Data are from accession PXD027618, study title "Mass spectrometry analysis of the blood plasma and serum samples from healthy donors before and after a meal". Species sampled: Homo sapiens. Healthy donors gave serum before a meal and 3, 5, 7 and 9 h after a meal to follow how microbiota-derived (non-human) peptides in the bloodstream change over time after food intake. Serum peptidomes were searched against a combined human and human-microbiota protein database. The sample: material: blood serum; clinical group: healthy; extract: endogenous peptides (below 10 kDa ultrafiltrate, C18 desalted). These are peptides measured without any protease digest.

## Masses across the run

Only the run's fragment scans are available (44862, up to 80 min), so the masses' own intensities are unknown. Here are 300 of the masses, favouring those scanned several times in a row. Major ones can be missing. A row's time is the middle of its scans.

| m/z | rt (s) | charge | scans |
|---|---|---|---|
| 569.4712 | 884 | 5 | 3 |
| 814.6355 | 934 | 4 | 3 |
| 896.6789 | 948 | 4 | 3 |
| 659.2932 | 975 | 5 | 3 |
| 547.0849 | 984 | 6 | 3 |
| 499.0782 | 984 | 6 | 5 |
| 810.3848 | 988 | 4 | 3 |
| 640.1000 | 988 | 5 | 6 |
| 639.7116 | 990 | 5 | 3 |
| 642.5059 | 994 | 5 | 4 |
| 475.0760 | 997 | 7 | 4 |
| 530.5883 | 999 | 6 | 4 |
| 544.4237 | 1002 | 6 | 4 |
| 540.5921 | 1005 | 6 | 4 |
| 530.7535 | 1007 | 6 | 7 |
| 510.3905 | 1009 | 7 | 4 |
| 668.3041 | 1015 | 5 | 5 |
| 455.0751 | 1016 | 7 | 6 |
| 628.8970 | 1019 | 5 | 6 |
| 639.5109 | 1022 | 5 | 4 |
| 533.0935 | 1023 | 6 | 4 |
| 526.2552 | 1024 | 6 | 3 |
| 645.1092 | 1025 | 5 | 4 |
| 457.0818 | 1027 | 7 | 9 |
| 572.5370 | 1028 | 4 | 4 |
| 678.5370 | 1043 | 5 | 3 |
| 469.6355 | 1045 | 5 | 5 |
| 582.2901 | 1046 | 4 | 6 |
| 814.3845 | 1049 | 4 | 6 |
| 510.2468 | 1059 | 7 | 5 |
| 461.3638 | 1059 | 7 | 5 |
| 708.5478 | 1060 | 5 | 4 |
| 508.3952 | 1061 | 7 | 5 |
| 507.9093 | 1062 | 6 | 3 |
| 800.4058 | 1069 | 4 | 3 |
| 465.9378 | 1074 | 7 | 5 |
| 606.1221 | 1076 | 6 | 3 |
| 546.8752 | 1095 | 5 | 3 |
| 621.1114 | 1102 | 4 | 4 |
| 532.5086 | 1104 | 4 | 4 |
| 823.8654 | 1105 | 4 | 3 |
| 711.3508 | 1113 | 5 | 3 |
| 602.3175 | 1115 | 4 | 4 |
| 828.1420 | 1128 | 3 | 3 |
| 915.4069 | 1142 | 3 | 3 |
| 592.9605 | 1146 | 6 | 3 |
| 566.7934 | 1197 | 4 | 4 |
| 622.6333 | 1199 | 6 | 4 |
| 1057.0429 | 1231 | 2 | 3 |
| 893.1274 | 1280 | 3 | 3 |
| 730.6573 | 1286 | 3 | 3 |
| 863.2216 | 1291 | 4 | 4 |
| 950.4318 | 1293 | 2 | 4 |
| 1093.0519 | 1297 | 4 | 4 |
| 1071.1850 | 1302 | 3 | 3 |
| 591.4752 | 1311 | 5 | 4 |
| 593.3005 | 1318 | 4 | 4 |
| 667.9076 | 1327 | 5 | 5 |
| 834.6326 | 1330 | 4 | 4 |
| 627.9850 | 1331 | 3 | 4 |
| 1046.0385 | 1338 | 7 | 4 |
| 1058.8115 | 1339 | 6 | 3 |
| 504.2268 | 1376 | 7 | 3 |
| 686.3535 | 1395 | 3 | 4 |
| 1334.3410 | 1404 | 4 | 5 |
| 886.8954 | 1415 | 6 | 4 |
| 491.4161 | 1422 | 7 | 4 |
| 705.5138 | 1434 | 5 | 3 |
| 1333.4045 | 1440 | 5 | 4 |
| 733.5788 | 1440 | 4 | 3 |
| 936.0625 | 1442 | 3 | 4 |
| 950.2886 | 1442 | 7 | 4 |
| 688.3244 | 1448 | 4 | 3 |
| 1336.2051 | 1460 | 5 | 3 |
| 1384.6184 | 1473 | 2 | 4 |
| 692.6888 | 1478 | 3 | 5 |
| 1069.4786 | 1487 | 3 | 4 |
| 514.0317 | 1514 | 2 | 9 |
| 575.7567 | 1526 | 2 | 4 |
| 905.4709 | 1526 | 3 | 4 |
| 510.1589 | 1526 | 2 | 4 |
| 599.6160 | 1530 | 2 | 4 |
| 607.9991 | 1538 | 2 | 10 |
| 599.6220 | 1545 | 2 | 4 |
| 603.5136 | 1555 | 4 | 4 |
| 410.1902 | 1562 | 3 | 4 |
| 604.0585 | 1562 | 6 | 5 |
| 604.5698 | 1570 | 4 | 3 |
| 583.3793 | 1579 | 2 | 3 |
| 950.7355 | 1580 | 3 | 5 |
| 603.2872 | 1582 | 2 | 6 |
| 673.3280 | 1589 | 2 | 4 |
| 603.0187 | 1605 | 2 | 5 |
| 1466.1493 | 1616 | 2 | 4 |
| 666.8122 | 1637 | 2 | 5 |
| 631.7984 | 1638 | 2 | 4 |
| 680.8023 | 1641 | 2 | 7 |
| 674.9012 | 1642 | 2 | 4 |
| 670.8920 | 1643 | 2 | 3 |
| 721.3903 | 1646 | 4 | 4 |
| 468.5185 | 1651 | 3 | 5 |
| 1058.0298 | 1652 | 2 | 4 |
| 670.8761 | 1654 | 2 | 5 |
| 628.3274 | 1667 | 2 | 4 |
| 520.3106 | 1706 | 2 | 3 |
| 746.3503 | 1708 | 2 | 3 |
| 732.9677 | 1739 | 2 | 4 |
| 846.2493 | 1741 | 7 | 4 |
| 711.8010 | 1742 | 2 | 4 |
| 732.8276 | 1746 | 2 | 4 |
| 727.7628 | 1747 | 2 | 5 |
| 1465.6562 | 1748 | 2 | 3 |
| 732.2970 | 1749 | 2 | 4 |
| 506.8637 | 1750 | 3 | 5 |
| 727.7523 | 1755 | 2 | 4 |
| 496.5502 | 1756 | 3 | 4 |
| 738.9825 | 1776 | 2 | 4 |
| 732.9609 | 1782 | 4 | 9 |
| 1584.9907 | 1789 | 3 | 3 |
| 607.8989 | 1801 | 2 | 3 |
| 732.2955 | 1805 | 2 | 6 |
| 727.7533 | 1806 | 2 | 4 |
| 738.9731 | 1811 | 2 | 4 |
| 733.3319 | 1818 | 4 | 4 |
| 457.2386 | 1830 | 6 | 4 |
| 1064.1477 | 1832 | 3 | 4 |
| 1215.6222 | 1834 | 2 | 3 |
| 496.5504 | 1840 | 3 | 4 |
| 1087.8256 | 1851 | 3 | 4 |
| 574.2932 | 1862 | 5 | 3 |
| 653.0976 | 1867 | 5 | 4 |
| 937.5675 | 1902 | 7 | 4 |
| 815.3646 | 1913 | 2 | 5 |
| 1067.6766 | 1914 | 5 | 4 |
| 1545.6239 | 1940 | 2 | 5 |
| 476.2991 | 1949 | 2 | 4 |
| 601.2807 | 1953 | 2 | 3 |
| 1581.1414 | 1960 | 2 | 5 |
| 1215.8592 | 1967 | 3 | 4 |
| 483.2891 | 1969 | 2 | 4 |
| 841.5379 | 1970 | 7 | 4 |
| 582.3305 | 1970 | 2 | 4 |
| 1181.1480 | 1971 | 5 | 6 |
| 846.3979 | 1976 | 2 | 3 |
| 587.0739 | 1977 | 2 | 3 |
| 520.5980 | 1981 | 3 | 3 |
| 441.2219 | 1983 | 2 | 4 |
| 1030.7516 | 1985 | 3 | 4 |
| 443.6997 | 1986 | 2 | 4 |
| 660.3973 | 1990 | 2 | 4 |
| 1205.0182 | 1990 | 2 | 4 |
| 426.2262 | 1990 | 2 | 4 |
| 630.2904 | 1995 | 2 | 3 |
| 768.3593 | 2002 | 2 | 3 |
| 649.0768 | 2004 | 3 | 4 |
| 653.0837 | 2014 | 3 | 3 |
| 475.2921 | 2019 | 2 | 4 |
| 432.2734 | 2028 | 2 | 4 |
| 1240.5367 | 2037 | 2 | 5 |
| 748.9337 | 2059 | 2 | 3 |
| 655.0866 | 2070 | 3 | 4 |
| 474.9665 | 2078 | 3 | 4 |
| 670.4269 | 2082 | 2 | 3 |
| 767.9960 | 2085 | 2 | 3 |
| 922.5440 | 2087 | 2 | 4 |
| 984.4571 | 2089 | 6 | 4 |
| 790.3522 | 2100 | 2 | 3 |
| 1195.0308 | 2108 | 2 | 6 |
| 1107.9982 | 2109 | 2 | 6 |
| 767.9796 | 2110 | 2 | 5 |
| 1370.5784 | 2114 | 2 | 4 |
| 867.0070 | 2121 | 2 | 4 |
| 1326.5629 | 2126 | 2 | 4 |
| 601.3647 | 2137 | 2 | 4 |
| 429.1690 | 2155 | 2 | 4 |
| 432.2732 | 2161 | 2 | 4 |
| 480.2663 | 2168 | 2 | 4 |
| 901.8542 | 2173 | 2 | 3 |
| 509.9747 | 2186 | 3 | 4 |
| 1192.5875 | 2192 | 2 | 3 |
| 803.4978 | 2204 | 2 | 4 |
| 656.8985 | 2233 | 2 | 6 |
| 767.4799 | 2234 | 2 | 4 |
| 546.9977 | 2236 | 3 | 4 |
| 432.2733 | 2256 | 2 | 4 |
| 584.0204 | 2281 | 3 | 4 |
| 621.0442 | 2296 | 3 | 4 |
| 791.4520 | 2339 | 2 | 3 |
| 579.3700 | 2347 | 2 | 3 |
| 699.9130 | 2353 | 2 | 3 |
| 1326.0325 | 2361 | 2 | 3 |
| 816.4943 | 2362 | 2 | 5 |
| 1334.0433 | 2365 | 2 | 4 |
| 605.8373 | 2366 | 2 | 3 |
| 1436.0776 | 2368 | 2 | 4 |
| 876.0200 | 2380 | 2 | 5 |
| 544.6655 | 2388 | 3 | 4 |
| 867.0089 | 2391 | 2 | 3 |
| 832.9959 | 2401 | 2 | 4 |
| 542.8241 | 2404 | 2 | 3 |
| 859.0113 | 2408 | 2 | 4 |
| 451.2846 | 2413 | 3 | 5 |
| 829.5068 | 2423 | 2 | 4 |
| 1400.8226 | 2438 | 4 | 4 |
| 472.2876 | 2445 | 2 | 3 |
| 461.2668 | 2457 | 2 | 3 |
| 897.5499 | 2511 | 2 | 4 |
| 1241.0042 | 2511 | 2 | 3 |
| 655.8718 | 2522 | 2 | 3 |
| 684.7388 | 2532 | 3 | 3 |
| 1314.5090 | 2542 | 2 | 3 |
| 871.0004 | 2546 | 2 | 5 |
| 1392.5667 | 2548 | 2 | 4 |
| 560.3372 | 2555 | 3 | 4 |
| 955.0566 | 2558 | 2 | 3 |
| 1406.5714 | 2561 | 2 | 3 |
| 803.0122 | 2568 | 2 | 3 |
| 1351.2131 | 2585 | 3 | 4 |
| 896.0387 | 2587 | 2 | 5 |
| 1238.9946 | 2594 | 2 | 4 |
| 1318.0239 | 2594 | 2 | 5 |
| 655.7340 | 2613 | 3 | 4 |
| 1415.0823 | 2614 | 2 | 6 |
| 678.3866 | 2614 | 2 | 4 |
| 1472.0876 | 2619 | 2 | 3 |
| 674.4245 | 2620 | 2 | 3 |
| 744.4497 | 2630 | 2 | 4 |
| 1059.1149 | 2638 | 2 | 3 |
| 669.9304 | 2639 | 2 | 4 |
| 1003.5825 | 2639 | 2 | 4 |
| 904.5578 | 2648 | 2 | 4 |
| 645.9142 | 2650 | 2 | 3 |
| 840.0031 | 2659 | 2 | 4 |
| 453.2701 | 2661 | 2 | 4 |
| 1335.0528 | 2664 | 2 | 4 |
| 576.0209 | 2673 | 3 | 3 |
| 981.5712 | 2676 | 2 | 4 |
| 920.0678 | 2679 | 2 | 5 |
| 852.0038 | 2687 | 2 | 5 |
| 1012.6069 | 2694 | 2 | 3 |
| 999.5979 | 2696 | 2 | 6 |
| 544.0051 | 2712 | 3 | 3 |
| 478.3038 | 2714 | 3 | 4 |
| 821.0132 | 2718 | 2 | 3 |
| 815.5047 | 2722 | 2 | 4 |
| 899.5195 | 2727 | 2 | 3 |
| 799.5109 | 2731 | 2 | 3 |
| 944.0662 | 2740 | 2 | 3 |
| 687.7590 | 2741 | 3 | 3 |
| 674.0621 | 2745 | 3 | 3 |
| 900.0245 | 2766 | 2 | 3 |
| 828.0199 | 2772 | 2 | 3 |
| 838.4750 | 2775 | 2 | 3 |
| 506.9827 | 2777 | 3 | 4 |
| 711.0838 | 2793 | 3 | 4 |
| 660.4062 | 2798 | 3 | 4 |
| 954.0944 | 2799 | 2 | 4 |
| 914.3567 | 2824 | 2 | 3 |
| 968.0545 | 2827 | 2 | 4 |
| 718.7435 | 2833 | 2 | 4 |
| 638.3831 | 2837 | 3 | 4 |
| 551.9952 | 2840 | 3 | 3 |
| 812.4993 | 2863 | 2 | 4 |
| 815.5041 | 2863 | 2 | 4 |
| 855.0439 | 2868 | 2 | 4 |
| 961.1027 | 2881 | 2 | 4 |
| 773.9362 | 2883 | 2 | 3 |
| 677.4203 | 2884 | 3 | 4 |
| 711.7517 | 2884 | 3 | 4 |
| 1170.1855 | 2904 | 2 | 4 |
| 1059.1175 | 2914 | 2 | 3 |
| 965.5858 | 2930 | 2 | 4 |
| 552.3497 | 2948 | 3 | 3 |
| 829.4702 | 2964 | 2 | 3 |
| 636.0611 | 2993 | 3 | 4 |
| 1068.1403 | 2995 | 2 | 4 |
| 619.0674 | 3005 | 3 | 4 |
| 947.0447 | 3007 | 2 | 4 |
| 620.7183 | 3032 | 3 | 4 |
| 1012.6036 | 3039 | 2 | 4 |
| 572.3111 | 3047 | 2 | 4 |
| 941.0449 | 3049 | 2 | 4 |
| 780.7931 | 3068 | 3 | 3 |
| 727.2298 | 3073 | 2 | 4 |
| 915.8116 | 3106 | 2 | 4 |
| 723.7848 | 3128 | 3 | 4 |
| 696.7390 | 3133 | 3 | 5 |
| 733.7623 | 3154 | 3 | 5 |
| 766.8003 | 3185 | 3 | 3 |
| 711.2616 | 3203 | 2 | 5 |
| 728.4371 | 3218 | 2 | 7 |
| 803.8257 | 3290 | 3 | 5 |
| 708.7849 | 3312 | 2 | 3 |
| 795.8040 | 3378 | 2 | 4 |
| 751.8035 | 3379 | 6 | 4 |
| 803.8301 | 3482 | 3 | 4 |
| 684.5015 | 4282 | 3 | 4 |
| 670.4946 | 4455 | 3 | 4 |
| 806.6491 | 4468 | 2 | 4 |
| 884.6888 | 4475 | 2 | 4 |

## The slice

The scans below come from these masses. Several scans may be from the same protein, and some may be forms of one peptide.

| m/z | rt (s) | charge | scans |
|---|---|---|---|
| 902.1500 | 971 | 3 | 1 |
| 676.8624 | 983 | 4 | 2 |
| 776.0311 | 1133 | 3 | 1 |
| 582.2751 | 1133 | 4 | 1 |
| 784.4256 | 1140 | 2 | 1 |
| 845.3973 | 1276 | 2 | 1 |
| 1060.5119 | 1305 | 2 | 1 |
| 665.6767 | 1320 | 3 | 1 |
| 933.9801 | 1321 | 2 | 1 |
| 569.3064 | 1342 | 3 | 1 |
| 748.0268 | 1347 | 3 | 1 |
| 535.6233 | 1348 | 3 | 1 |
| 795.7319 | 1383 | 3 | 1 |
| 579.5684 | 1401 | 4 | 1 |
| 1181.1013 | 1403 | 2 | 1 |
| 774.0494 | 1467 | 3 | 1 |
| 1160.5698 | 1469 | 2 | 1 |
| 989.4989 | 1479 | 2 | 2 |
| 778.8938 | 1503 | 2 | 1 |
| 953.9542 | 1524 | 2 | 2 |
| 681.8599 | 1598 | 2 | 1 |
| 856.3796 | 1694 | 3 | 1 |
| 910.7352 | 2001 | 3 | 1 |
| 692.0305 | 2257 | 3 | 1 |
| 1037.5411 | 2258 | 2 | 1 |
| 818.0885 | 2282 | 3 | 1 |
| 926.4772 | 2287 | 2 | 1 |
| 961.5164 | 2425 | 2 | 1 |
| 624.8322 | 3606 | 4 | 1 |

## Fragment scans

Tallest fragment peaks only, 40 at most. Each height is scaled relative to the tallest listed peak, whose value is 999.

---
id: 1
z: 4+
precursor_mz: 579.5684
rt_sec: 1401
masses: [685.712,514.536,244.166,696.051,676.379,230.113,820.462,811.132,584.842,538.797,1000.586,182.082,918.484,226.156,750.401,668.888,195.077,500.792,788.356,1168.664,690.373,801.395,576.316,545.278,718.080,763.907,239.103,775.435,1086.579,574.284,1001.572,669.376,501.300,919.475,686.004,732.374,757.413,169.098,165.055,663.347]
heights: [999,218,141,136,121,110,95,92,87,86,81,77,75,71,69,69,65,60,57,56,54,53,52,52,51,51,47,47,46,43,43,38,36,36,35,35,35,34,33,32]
Peak assignments: 226.156 [y2-18]; 230.113 [b2]; 244.166 [y2]; 500.792 [y9^2+]; 576.316 [y11-17^2+]; 584.842 [y11^2+]; 668.888 [y13^2+]; 696.051 [y21^3+]; 757.413 [y7-18]; 775.435 [y7]; 1000.586 [y9]; 1168.664 [y11]
Candidates:
1) TQPRGPPASSPAPAPKFSPVTPK 0.90
Source protein: Zyxin (ZYX, Q15942)

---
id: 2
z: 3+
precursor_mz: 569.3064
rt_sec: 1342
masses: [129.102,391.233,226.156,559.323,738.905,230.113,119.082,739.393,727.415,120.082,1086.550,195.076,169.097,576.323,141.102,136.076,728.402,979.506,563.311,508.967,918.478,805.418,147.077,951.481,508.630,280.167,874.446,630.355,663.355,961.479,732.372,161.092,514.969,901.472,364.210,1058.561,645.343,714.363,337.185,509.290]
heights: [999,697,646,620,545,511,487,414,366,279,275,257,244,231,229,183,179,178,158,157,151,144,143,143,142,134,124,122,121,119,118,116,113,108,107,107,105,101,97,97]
Against scan 1, this peptide measures about 609.35 Da lighter. Shared peaks include scan 1's b2. Shifted by that mass, divided by the ion's charge: scan 1's y9 to 391.233 (y3 here), y11 to 559.323 (y5 here), y11^2+ to 280.167 (y5^2+ here), y13^2+ to 364.210 (y7^2+ here).
Peak assignments: 120.082 [F immonium]; 141.102 [internal-PA-28]; 169.097 [internal-PA]; 226.156 [internal-PK]; 230.113 [b2]; 280.167 [y5^2+]; 337.185 [internal-PAPA]; 364.210 [y7^2+]; 391.233 [y3]; 559.323 [y5]; 563.311 [precursor-18^3+]; 576.323 [internal-PRGPPA]; 630.355 [y6]; 727.415 [y7]; 738.905 [y15^2+]; 805.418 [b8]; 874.446 [b9-18]; 901.472 [y9]; 961.479 [b10-18]; 979.506 [b10]
Candidates:
1) TQPRGPPASSPAPAPKF 0.90
Source protein: Zyxin (ZYX, Q15942)

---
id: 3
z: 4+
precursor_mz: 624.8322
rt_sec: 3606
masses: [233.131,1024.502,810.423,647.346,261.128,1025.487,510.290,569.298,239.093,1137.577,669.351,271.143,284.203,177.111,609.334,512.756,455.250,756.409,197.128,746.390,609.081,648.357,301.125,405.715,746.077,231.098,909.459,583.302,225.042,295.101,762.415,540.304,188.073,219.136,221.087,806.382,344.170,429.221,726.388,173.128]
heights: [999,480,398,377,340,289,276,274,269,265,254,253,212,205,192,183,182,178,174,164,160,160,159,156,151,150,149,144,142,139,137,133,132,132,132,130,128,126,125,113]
Peak assignments: 197.128 [b2-64]; 219.136 [y2]; 231.098 [internal-TE]; 233.131 [a2]; 261.128 [b2]; 344.170 [b3-18]; 405.715 [y6^2+]; 429.221 [internal-YHK]; 455.250 [y7^2+]; 510.290 [y4]; 512.756 [y8^2+]; 540.304 [b5-64]; 569.298 [y9^2+]; 647.346 [y5]; 669.351 [y11^2+]; 726.388 [y12^2+]; 746.077 [y19^3+]; 810.423 [y6]; 1024.502 [y8]; 1137.577 [y9]
Candidates:
1) M(ox)LTELEKALNSIIDVYHKYSL 0.99
Source protein: Protein S100-A8 (S100A8, P05109)

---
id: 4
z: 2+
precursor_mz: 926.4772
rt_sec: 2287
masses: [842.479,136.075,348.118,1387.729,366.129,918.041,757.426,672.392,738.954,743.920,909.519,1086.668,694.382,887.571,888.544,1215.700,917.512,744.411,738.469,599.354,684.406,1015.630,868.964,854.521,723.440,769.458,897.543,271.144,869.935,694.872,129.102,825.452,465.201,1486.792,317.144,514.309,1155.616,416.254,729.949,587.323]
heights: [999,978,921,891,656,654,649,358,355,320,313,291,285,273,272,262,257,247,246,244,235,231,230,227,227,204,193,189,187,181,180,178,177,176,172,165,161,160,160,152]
Peak assignments: 136.075 [Y immonium]; 348.118 [b3-18]; 366.129 [b3]; 465.201 [b4]; 599.354 [y11-18^2+]; 694.382 [y13^2+]; 743.920 [y14^2+]; 825.452 [y15^2+]; 868.964 [y16^2+]; 887.571 [y8]; 1015.630 [y9]; 1086.668 [y10]; 1215.700 [y11]
Candidates:
1) DSYVGDEAQSKRGILTL 0.99
Source protein: Actin, cytoplasmic 2 (ACTG1, P63261) (or a close relative)

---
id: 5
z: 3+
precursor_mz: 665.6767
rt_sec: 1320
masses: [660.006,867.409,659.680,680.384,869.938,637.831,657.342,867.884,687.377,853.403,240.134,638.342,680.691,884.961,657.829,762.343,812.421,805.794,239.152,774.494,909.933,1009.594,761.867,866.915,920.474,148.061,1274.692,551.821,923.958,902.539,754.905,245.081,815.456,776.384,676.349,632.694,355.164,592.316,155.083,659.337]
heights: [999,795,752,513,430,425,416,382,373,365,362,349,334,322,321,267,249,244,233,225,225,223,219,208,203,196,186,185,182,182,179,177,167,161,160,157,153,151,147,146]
Peak assignments: 239.152 [b2-18]; 240.134 [b2-17]; 355.164 [b3-17]; 551.821 [y10^2+]; 637.831 [y12^2+]; 659.680 [precursor-18^3+]; 660.006 [precursor-17^3+]; 687.377 [y13^2+]; 774.494 [y7]; 812.421 [y15^2+]; 869.938 [y16^2+]; 902.539 [y8]; 1274.692 [y12]
Candidates:
1) QKDSYVGDEAQSKRGILT 0.90
Source protein: Actin, cytoplasmic 2 (ACTG1, P63261) (or a close relative)

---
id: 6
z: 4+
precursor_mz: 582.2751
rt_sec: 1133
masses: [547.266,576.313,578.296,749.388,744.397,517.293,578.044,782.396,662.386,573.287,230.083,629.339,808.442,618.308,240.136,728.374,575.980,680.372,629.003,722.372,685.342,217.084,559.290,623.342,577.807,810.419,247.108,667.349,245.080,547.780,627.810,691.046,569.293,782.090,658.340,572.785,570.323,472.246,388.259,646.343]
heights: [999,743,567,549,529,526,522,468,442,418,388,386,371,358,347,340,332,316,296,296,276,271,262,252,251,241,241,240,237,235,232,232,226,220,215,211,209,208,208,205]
Peak assignments: 388.259 [y3]; 517.293 [y4]; 547.266 [b9^2+]; 618.308 [b11^2+]; 646.343 [y5]
Candidates:
1) RTKEYVSNDAAQSDDEEKLQ 0.90
Source protein: WD repeat-containing protein 44 (WDR44, Q5JSH3)

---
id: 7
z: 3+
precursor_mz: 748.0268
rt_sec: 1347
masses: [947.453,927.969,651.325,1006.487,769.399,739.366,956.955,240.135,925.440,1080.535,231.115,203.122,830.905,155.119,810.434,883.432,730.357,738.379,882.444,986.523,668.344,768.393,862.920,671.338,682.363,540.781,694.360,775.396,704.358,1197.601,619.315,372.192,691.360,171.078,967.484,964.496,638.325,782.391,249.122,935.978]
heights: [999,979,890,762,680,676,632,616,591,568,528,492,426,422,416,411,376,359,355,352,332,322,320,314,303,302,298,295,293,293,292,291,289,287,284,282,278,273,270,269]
Peak assignments: 203.122 [a2]; 231.115 [b2]; 372.192 [internal-QKD]; 775.396 [y7]; 862.920 [y16^2+]; 947.453 [y9]; 956.955 [y18^2+]; 1006.487 [y19^2+]
Candidates:
1) VMVGMGQKDSYVGDEAQSKRG 0.90
Source protein: Actin, cytoplasmic 2 (ACTG1, P63261) (or a close relative)

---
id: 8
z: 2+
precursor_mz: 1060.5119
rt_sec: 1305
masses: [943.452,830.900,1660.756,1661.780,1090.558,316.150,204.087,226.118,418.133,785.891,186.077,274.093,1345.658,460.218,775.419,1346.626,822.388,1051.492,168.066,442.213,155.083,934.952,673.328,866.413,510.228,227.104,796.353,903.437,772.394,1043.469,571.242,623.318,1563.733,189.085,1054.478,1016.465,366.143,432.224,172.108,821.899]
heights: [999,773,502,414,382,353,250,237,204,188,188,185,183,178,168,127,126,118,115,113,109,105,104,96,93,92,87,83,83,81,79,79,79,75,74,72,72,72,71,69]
Peak assignments: 226.118 [internal-QP]; 316.150 [y3]; 432.224 [a5]; 442.213 [b5-18]; 460.218 [b5]; 510.228 [y5]; 623.318 [y6]; 673.328 [y13-17^2+]; 821.899 [y17-18^2+]; 822.388 [y17-17^2+]; 830.900 [y17^2+]; 866.413 [y18^2+]; 934.952 [y20-17^2+]; 943.452 [y20^2+]; 1051.492 [precursor-18^2+]; 1090.558 [y10]; 1345.658 [y13-17]; 1563.733 [y16]
Candidates:
1) FSPGAPGGSGSQPNQKLGHPEA 0.90
Source protein: Zyxin (ZYX, Q15942)

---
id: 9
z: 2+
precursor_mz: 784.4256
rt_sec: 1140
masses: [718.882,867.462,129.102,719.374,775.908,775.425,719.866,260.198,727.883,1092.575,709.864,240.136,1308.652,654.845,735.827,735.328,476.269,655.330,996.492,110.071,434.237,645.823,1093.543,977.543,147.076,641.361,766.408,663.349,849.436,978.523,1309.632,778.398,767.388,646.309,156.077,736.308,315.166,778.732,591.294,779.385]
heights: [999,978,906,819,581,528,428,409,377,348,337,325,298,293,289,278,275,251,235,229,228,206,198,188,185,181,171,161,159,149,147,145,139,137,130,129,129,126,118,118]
Peak assignments: 110.071 [H immonium]; 260.198 [y2]; 315.166 [internal-AKD]; 476.269 [y4]; 591.294 [y5]; 645.823 [b11-18^2+]; 646.309 [b11-17^2+]; 654.845 [y11-17^2+]; 709.864 [b12-18^2+]; 718.882 [b12^2+]; 775.425 [precursor-18^2+]; 775.908 [precursor-17^2+]; 977.543 [b8]; 1092.575 [b9]; 1308.652 [b11]
Candidates:
1) ELHERLAKDSEKL 0.85
Source protein: Apolipoprotein A-IV (APOA4, P06727)

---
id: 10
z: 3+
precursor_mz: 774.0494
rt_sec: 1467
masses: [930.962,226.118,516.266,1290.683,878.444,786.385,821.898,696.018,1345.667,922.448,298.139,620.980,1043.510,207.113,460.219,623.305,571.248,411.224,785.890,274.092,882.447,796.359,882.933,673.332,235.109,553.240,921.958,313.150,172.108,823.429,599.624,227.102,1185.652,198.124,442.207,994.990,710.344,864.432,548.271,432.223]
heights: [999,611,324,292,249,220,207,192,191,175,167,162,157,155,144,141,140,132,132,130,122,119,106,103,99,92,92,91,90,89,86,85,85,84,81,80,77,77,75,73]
Compared with scan 8, the neutral mass is about 200.12 Da heavier. The peaks in common include scan 8's b5. Shifted by that mass, divided by the ion's charge: scan 8's y3 to 516.266 (y5 here), y5 to 710.344 (y7 here), y6 to 823.429 (y8 here), y10 to 1290.683 (y12 here), y17^2+ to 930.962 (y19^2+ here).
Peak assignments: 198.124 [internal-QP-28]; 207.113 [a2]; 226.118 [internal-QP]; 227.102 [internal-PE]; 235.109 [b2]; 298.139 [internal-PEA]; 313.150 [internal-SQP]; 411.224 [internal-PEAL]; 432.223 [a5]; 442.207 [b5-18]; 460.219 [b5]; 516.266 [y5]; 696.018 [y22^3+]; 710.344 [y7]; 823.429 [y8]; 921.958 [y19-18^2+]; 922.448 [y19-17^2+]; 930.962 [y19^2+]; 994.990 [y21^2+]; 1043.510 [y22^2+]; 1290.683 [y12]
Candidates:
1) FSPGAPGGSGSQPNQKLGHPEALS 0.90
Source protein: Zyxin (ZYX, Q15942)

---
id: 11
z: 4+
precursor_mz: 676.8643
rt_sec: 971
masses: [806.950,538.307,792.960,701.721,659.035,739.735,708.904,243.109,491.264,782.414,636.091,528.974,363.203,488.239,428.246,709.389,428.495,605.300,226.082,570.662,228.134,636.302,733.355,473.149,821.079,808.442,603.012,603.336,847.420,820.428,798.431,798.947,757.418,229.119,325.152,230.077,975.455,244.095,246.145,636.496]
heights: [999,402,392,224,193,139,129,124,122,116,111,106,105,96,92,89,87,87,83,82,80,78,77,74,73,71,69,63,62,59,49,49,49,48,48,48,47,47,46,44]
Peak assignments: 228.134 [y2-18]; 229.119 [y2-17]; 243.109 [internal-QN]; 246.145 [y2]; 363.203 [internal-PPPA]; 488.239 [y4]; 538.307 [b13^3+]; 570.662 [b14^3+]; 603.012 [b15^3+]; 605.300 [internal-PPPAQN]; 659.035 [b17^3+]; 701.721 [b18^3+]; 708.904 [b11^2+]; 739.735 [b19^3+]; 757.418 [b12^2+]; 782.414 [b20^3+]; 798.431 [b13-17^2+]; 806.950 [b13^2+]; 820.428 [b21^3+]
Candidates:
1) REKPRVQEKQHPVPPPAQNQNQV 0.90
Source protein: Zyxin (ZYX, Q15942)

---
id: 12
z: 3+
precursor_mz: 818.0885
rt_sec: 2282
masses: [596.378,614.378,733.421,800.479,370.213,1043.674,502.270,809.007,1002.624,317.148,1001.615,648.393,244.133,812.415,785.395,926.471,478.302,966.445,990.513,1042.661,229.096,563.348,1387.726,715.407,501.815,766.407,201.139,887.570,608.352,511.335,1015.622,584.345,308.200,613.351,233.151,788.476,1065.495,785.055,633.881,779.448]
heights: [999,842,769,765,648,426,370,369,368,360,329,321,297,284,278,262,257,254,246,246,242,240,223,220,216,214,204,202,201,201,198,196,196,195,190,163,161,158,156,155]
Relative to scan 4, the neutral mass is about 600.30 Da heavier. The peaks in common include scan 4's y8 and y9. Moved by the same mass: scan 4's b3 to 966.445 (b9 here), b4 to 1065.495 (b10 here).
Peak assignments: 233.151 [y2]; 608.352 [y11^2+]; 812.415 [precursor-17^3+]; 887.570 [y8]; 926.471 [y17^2+]; 966.445 [b9]; 990.513 [y18^2+]; 1015.622 [y9]; 1065.495 [b10]
Candidates:
1) VGMGQKDSYVGDEAQSKRGILTL 0.90
Source protein: Actin, cytoplasmic 2 (ACTG1, P63261) (or a close relative)

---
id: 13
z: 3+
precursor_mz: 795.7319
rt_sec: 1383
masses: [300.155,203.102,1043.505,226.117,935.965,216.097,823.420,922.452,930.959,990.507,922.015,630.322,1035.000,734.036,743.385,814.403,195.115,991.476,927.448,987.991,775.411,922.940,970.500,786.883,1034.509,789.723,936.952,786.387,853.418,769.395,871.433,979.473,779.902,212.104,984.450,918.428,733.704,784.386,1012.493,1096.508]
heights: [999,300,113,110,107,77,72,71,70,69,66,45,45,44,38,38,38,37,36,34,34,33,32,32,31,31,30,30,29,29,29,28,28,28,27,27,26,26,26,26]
Peak assignments: 203.102 [y2]; 212.104 [internal-PN]; 216.097 [b2]; 226.117 [internal-QP]; 300.155 [y3]; 779.902 [b15^2+]; 789.723 [precursor-18^3+]; 922.452 [b19-17^2+]; 930.959 [b19^2+]; 979.473 [b20^2+]; 990.507 [b9]; 1034.509 [b21-18^2+]; 1035.000 [b21-17^2+]; 1043.505 [b21^2+]
Candidates:
1) SQPNQKLGHPEALSAGTGSPQPPS 0.90
Source protein: Zyxin (ZYX, Q15942)

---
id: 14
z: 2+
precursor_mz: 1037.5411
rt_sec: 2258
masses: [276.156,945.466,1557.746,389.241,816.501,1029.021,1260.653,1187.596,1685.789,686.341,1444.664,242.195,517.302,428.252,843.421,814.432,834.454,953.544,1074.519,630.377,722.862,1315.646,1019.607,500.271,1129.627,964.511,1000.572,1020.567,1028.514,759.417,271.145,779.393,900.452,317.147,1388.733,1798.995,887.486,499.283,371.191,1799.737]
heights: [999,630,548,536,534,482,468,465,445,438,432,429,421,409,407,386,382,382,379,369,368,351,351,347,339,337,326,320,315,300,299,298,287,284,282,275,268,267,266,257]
Peak assignments: 276.156 [y2]; 371.191 [internal-ELQ]; 389.241 [y3]; 428.252 [b4]; 499.283 [y4-18]; 500.271 [y4-17]; 517.302 [y4]; 630.377 [y5]; 686.341 [b6]; 722.862 [b12^2+]; 759.417 [y6]; 779.393 [b13^2+]; 814.432 [b7]; 843.421 [b14^2+]; 887.486 [y7]; 945.466 [b8]; 1000.572 [y8]; 1029.021 [precursor-17^2+]; 1074.519 [b9]; 1129.627 [y9]; 1187.596 [b10]; 1260.653 [y10]; 1315.646 [b11]; 1388.733 [y11]
Candidates:
1) ALKDEEKMELQEIQLKE 0.99
Source protein: Tropomyosin alpha-3 chain (TPM3, P06753)

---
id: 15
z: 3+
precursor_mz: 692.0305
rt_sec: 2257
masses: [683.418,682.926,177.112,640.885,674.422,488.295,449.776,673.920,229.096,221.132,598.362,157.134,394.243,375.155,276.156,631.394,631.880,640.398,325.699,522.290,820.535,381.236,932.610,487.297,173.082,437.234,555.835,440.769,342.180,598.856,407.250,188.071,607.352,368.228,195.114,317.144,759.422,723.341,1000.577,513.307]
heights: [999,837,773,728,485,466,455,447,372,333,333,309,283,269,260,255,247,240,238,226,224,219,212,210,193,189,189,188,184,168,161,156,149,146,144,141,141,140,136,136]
Same neutral mass as scan 14, at another charge and at about the same time. Recurring here: that scan's y2, y6 and y8.
Peak assignments: 157.134 [a2]; 276.156 [y2]; 759.422 [y6]; 1000.577 [y8]
Candidates:
1) ALKDEEKMELQEIQLKE 0.60
Source protein: Tropomyosin alpha-3 chain (TPM3, P06753), if the peptide is right

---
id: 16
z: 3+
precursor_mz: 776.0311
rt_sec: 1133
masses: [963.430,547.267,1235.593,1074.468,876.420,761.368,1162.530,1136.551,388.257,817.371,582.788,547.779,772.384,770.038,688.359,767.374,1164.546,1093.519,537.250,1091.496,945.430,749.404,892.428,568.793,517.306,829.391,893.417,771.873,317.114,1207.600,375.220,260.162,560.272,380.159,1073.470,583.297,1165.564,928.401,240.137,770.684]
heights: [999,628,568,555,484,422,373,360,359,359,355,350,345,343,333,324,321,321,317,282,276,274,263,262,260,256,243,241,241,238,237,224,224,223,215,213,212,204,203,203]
The same neutral mass as scan 6, at another charge and at about the same time. Recurring here: scan 6's b9^2+, y3 and y4.
Peak assignments: 260.162 [y2]; 388.257 [y3]; 517.306 [y4]; 537.250 [y9-18^2+]; 547.267 [b9^2+]; 582.788 [b10^2+]; 761.368 [y6]; 770.038 [precursor-18^3+]; 945.430 [y8-18]; 963.430 [y8]; 1073.470 [y9-18]; 1074.468 [y9-17]; 1091.496 [y9]; 1093.519 [b9]; 1162.530 [y10]; 1164.546 [b10]; 1235.593 [b11]
Candidates:
1) RTKEYVSNDAAQSDDEEKLQ 0.90
Source protein: WD repeat-containing protein 44 (WDR44, Q5JSH3)

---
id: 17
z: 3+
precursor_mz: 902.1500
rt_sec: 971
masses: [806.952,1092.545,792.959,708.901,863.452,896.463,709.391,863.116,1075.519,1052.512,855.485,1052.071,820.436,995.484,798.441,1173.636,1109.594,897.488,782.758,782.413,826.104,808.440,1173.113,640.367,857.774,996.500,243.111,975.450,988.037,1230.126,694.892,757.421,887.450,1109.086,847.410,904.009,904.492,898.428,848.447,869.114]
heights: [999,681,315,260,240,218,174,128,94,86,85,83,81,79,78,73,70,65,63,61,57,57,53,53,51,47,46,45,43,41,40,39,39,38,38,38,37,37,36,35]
The same neutral mass as scan 11, at another charge and at about the same time. Shared peaks include that scan's b11^2+, b12^2+ and b13^2+.
Peak assignments: 640.367 [b10^2+]; 708.901 [b11^2+]; 757.421 [b12^2+]; 798.441 [b13-17^2+]; 806.952 [b13^2+]; 855.485 [b14^2+]; 896.463 [precursor-17^3+]; 898.428 [y8]; 904.009 [b15^2+]; 988.037 [b17^2+]; 995.484 [y9]; 1052.071 [b18^2+]; 1075.519 [y10-17]; 1092.545 [y10]; 1109.086 [b19^2+]; 1109.594 [b19^2+ iso1]; 1173.113 [b20^2+]
Candidates:
1) REKPRVQEKQHPVPPPAQNQNQV 0.90
Source protein: Zyxin (ZYX, Q15942)

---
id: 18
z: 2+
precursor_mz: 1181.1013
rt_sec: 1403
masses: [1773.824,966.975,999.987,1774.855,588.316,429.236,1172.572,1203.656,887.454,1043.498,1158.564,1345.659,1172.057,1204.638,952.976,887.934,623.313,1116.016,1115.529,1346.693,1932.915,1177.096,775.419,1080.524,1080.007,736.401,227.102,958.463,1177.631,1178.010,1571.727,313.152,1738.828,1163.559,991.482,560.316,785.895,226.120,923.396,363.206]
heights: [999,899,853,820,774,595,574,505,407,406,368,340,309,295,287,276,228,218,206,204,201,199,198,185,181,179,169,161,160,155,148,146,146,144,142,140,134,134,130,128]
Peak assignments: 226.120 [internal-QP]; 227.102 [internal-PE]; 313.152 [internal-SQP]; 363.206 [b3]; 429.236 [y4]; 588.316 [b6]; 623.313 [y6]; 736.401 [y7]; 887.454 [y18^2+]; 958.463 [b20-17^2+]; 966.975 [b20^2+]; 991.482 [y21-17^2+]; 999.987 [y21^2+]; 1158.564 [b13]; 1172.572 [precursor-17^2+]; 1203.656 [y11]
Candidates:
1) KFSPGAPGGSGSQPNQKLGHPEAL 0.90
Source protein: Zyxin (ZYX, Q15942)

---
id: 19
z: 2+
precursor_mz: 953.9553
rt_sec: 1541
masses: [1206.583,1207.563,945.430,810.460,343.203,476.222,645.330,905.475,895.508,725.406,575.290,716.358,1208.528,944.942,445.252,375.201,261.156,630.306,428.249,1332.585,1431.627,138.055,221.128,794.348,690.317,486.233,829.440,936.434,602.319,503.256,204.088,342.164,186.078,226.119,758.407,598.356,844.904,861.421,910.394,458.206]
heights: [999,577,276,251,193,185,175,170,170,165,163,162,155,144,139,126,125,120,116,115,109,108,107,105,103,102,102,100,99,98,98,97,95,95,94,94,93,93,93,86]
Peak assignments: 261.156 [y2]; 375.201 [y3]; 458.206 [b4-18]; 476.222 [b4]; 486.233 [y4-17]; 503.256 [y4]; 575.290 [b5]; 602.319 [y5]; 690.317 [b6]; 716.358 [y6]; 829.440 [y7]; 844.904 [y14^2+]; 944.942 [precursor-18^2+]; 945.430 [precursor-17^2+]
Candidates:
1) SMKEVDEQMLNVQNKN 0.99
Source protein: Tubulin beta chain (TUBB, P07437) (or a close relative)

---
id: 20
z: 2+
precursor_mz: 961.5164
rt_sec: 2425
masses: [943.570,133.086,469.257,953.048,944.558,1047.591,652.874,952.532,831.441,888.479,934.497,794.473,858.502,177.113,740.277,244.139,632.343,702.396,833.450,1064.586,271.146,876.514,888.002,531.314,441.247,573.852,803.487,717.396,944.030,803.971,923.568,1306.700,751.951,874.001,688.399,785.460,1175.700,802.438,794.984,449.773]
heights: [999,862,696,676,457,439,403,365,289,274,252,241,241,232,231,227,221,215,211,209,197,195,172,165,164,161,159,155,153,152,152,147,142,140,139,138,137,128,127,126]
Peak assignments: 244.139 [b2]; 469.257 [b5]; 652.874 [b13^2+]; 702.396 [b14^2+]; 831.441 [b16^2+]; 833.450 [b9]; 888.002 [b17^2+]; 934.497 [b10]; 1047.591 [b11]; 1175.700 [b12]
Candidates:
1) RSPGAPGPLTLKEVEELE 0.99
Source protein: Zyxin (ZYX, Q15942)

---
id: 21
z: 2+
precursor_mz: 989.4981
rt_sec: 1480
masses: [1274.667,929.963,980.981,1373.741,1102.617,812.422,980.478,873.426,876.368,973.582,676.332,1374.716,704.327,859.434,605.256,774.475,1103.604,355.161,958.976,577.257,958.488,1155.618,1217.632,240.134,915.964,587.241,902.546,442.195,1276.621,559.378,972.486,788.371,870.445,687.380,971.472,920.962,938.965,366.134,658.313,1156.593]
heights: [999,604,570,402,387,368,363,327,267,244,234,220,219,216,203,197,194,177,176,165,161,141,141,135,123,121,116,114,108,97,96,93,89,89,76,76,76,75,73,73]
Compared with scan 5, the neutral mass is about 17.03 Da lighter. The peaks in common include scan 5's y8, y12, y13^2+ and y15^2+.
Peak assignments: 240.134 [b2]; 355.161 [b3]; 442.195 [b4]; 577.257 [a5]; 587.241 [b5-18]; 605.256 [b5]; 676.332 [a6]; 687.380 [y13^2+]; 704.327 [b6]; 774.475 [y7]; 788.371 [b14^2+]; 812.422 [y15^2+]; 873.426 [b16^2+]; 876.368 [b8]; 902.546 [y8]; 920.962 [b17-18^2+]; 929.963 [b17^2+]; 973.582 [y9]; 980.478 [precursor-18^2+]; 980.981 [precursor-17^2+]; 1102.617 [y10]; 1217.632 [y11]; 1274.667 [y12]; 1373.741 [y13]
Candidates:
1) (pyro)-QKDSYVGDEAQSKRGILT 0.99
Source protein: Actin, cytoplasmic 2 (ACTG1, P63261) (or a close relative)

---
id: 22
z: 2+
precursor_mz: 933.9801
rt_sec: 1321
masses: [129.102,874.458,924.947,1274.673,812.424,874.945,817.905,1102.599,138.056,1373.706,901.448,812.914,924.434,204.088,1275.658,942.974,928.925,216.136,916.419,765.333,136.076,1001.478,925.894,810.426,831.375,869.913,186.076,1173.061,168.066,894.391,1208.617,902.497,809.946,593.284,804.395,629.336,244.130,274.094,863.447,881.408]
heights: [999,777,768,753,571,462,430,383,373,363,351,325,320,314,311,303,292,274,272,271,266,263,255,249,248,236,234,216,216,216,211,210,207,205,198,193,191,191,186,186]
Against scan 21, this peptide measures about 111.04 Da lighter. The peaks in common include scan 21's y12 and y15^2+. Shifted by that mass, divided by the ion's charge: scan 21's b3 to 244.130 (b2 here), b6 to 593.284 (b5 here), b8 to 765.333 (b7 here), b16^2+ to 817.905 (b15^2+ here), b17^2+ to 874.458 (b16^2+ here).
Peak assignments: 136.076 [Y immonium]; 216.136 [a2]; 244.130 [b2]; 593.284 [b5]; 629.336 [y12-17^2+]; 765.333 [b7]; 812.424 [y15^2+]; 817.905 [b15^2+]; 874.458 [b16^2+]; 894.391 [b8]; 1274.673 [y12]
Candidates:
1) KDSYVGDEAQSKRGILT 0.90
Source protein: Actin, cytoplasmic 2 (ACTG1, P63261) (or a close relative)

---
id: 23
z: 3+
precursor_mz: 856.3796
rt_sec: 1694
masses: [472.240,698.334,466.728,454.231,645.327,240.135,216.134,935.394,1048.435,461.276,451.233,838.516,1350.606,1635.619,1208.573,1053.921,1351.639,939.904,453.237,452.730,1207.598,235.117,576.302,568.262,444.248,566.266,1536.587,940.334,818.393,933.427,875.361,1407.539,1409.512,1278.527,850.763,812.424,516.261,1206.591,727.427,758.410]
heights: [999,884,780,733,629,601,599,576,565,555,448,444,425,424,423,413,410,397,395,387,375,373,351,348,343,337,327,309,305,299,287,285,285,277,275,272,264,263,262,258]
Peak assignments: 216.134 [internal-SK]; 235.117 [internal-PH]; 444.248 [y4-17]; 454.231 [b4-18]; 461.276 [y4]; 466.728 [b8^2+]; 472.240 [b4]; 516.261 [b9^2+]; 576.302 [y5]; 698.334 [b6]; 875.361 [b15^2+]; 935.394 [y16^2+]; 1048.435 [y18^2+]; 1053.921 [b18^2+]; 1278.527 [y11]
Candidates:
1) (ac)-TEKAPEPHVEEDDDDELDSKLN 0.90
Source protein: Rho GDP-dissociation inhibitor 2 (ARHGDIB, P52566)

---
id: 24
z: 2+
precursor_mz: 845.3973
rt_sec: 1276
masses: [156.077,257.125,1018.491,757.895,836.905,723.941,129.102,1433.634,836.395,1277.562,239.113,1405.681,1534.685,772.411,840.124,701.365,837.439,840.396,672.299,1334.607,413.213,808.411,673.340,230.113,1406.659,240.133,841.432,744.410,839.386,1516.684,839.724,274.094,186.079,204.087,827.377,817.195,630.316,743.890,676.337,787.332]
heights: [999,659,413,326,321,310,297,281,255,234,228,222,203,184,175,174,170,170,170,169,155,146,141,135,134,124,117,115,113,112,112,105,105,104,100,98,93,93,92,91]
Peak assignments: 156.077 [y1]; 239.113 [y2-18]; 257.125 [y2]; 413.213 [y4]; 672.299 [y7]; 787.332 [y8]; 836.395 [precursor-18^2+]; 1018.491 [b10]; 1277.562 [b13]; 1334.607 [b14]; 1516.684 [b16-18]
Candidates:
1) SGRTTGIVMDSGDGVTH 0.90
Source protein: Actin, cytoplasmic 2 (ACTG1, P63261) (or a close relative)

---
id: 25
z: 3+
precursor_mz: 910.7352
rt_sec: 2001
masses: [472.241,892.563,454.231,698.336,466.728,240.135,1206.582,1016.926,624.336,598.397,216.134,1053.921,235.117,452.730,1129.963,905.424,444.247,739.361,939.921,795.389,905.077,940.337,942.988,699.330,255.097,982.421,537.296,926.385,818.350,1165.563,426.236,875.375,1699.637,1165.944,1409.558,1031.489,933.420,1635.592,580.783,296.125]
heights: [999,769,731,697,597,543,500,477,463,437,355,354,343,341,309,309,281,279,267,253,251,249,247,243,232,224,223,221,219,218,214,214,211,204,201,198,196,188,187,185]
Compared with scan 23, this peptide measures about 163.07 Da heavier. Recurring here: that scan's b4, b6 and b8^2+. Moved by the same mass, divided by the ion's charge: scan 23's y4 to 624.336 (y5 here), y5 to 739.361 (y6 here), y16^2+ to 1016.926 (y17^2+ here).
Peak assignments: 216.134 [internal-SK]; 255.097 [b2-18]; 296.125 [y2]; 426.236 [internal-EKAP]; 444.247 [a4]; 454.231 [b4-18]; 466.728 [b8^2+]; 472.241 [b4]; 580.783 [b10^2+]; 624.336 [y5]; 698.336 [b6]; 739.361 [y6]; 795.389 [b7]; 1016.926 [y17^2+]
Candidates:
1) (ac)-TEKAPEPHVEEDDDDELDSKLNY 0.90
Source protein: Rho GDP-dissociation inhibitor 2 (ARHGDIB, P52566)

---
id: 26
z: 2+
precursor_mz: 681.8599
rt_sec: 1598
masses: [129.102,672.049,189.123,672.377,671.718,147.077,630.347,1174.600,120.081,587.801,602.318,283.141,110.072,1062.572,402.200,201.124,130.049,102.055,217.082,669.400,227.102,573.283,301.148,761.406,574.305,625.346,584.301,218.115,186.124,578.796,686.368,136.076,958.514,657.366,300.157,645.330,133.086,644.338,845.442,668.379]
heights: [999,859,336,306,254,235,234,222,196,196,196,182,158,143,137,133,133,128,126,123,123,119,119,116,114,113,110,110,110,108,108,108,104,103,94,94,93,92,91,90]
Peak assignments: 102.055 [E immonium]; 189.123 [y2]; 283.141 [b3-18]; 300.157 [y3-18]; 301.148 [b3]; 402.200 [b4]; 578.796 [b11-18^2+]; 584.301 [b6-18]; 587.801 [b11^2+]; 602.318 [b6]; 644.338 [b12^2+]; 761.406 [y7]; 845.442 [b8]; 958.514 [b9]; 1062.572 [y10]; 1174.600 [b11]
Candidates:
1) DGKTTVKDLSELG 0.99
Source protein: Plectin (PLEC, Q15149)

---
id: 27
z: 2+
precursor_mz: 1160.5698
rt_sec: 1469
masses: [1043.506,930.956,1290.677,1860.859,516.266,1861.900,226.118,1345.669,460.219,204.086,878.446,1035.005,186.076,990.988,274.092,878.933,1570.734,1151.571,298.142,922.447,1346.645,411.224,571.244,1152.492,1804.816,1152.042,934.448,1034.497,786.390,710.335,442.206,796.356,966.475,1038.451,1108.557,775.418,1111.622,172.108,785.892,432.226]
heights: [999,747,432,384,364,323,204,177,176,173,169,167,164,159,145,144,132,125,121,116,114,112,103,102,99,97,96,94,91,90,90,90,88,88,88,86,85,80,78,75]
The same neutral mass as scan 10, at another charge and at about the same time. Recurring here: that scan's b5, y5, y7, y12, y19^2+ and y22^2+.
Peak assignments: 226.118 [internal-QP]; 411.224 [internal-PEAL]; 442.206 [b5-18]; 460.219 [b5]; 516.266 [y5]; 710.335 [y7]; 922.447 [y19-17^2+]; 930.956 [y19^2+]; 966.475 [y20^2+]; 1034.497 [y22-18^2+]; 1035.005 [y22-17^2+]; 1043.506 [y22^2+]; 1151.571 [precursor-18^2+]; 1152.042 [precursor-17^2+]; 1290.677 [y12]
Candidates:
1) FSPGAPGGSGSQPNQKLGHPEALS 0.90
Source protein: Zyxin (ZYX, Q15942)

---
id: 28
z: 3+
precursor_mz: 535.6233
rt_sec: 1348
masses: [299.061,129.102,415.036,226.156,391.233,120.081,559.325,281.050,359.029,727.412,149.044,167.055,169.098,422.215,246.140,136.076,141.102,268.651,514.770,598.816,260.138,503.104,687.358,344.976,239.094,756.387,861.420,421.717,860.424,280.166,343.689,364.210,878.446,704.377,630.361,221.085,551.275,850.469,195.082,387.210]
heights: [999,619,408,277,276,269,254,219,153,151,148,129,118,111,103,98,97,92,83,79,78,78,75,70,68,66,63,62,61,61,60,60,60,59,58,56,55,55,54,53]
Relative to scan 2, this peptide measures about 101.05 Da lighter. Recurring here: that scan's y3, y5, y5^2+, y6, y7 and y7^2+. Shifted by that mass: that scan's b8 to 704.377 (b7 here), b10 to 878.446 (b9 here).
Peak assignments: 120.081 [F immonium]; 260.138 [b5-17^2+]; 268.651 [b5^2+]; 280.166 [y5^2+]; 343.689 [b7-18^2+]; 364.210 [y7^2+]; 387.210 [b8-18^2+]; 391.233 [y3]; 422.215 [b4-17]; 514.770 [b11-18^2+]; 559.325 [y5]; 598.816 [b13-18^2+]; 630.361 [y6]; 687.358 [b7-17]; 704.377 [b7]; 727.412 [y7]; 860.424 [b9-18]; 861.420 [b9-17]; 878.446 [b9]
Candidates:
1) QPRGPPASSPAPAPKF 0.90
Source protein: Zyxin (ZYX, Q15942)

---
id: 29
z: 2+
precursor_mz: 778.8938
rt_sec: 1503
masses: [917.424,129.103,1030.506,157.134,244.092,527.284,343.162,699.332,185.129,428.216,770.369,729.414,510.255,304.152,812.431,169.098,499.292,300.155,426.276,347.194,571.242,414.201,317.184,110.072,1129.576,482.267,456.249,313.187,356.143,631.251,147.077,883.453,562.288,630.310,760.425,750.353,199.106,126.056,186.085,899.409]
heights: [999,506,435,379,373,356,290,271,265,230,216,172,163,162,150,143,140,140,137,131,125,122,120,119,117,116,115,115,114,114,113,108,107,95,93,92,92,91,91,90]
Peak assignments: 157.134 [a2]; 185.129 [b2]; 244.092 [internal-DQ]; 300.155 [b3]; 343.162 [internal-DQV]; 347.194 [y3]; 428.216 [b4]; 456.249 [internal-IDQV]; 499.292 [a5]; 510.255 [b5-17]; 527.284 [b5]; 562.288 [y5]; 571.242 [internal-PEESQ]; 699.332 [internal-PEESQK]; 899.409 [y8-18]; 917.424 [y8]; 1030.506 [y9]; 1129.576 [y10]
Candidates:
1) AIDQVLPEESQKAE 0.99
Source protein: WD repeat-containing protein 44 (WDR44, Q5JSH3)

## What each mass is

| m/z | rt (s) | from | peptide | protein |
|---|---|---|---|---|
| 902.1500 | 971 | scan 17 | REKPRVQEKQHPVPPPAQNQNQV | ZYX |
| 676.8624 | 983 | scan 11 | REKPRVQEKQHPVPPPAQNQNQV | ZYX |
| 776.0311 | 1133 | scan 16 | RTKEYVSNDAAQSDDEEKLQ | WDR44 |
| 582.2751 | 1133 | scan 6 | RTKEYVSNDAAQSDDEEKLQ | WDR44 |
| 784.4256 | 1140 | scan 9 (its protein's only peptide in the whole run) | ELHERLAKDSEKL | APOA4 (rests on one peptide) |
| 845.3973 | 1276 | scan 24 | SGRTTGIVMDSGDGVTH | ACTG1 (or a close relative) |
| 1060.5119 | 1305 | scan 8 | FSPGAPGGSGSQPNQKLGHPEA | ZYX |
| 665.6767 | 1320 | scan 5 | QKDSYVGDEAQSKRGILT | ACTG1 (or a close relative) |
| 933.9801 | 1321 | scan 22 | KDSYVGDEAQSKRGILT | ACTG1 (or a close relative) |
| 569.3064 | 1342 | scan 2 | TQPRGPPASSPAPAPKF | ZYX |
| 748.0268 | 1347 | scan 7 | VMVGMGQKDSYVGDEAQSKRG | ACTG1 (or a close relative) |
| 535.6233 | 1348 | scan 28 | QPRGPPASSPAPAPKF | ZYX |
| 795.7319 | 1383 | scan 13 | SQPNQKLGHPEALSAGTGSPQPPS | ZYX |
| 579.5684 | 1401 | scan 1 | TQPRGPPASSPAPAPKFSPVTPK | ZYX |
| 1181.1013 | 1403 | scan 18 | KFSPGAPGGSGSQPNQKLGHPEAL | ZYX |
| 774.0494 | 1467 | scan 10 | FSPGAPGGSGSQPNQKLGHPEALS | ZYX |
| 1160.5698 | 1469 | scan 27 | FSPGAPGGSGSQPNQKLGHPEALS | ZYX |
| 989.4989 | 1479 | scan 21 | (pyro)-QKDSYVGDEAQSKRGILT | ACTG1 (or a close relative) |
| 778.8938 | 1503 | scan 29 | AIDQVLPEESQKAE | WDR44 |
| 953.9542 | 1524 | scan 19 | SMKEVDEQMLNVQNKN | TUBB (or a close relative) |
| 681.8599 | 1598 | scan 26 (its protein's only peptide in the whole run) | DGKTTVKDLSELG | PLEC (rests on one peptide) |
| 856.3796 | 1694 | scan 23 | (ac)-TEKAPEPHVEEDDDDELDSKLN | ARHGDIB |
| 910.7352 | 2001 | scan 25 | (ac)-TEKAPEPHVEEDDDDELDSKLNY | ARHGDIB |
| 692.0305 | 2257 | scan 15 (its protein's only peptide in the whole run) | ALKDEEKMELQEIQLKE (uncertain) | TPM3, if the peptide is right (rests on one peptide) |
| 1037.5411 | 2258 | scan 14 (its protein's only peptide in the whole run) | ALKDEEKMELQEIQLKE | TPM3 (rests on one peptide) |
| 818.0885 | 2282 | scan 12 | VGMGQKDSYVGDEAQSKRGILTL | ACTG1 (or a close relative) |
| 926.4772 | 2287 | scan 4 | DSYVGDEAQSKRGILTL | ACTG1 (or a close relative) |
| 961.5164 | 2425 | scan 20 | RSPGAPGPLTLKEVEELE | ZYX |
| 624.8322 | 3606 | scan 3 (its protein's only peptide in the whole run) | M(ox)LTELEKALNSIIDVYHKYSL | S100A8 (rests on one peptide) |

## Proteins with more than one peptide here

- Scans 1, 2, 8, 10, 11, 13, 17, 18, 20, 27 and 28: 9 peptides of Zyxin (ZYX, Q15942). These scans cover residues 250-272, 279-313 and 320-360 of its 572 residues.
- Scans 4, 5, 7, 12, 21, 22 and 24: 6 peptides of Actin, cytoplasmic 2 (ACTG1, P63261). These scans cover residues 43-67 and 145-161 of its 375 residues. Each could also come from a close relative.
- Scans 6, 16 and 29: 2 peptides of WD repeat-containing protein 44 (WDR44, Q5JSH3). These scans cover residues 112-125 and 391-410 of its 913 residues.
- Scans 23 and 25: 2 peptides of Rho GDP-dissociation inhibitor 2 (ARHGDIB, P52566). These scans cover residues 2-24 of its 201 residues.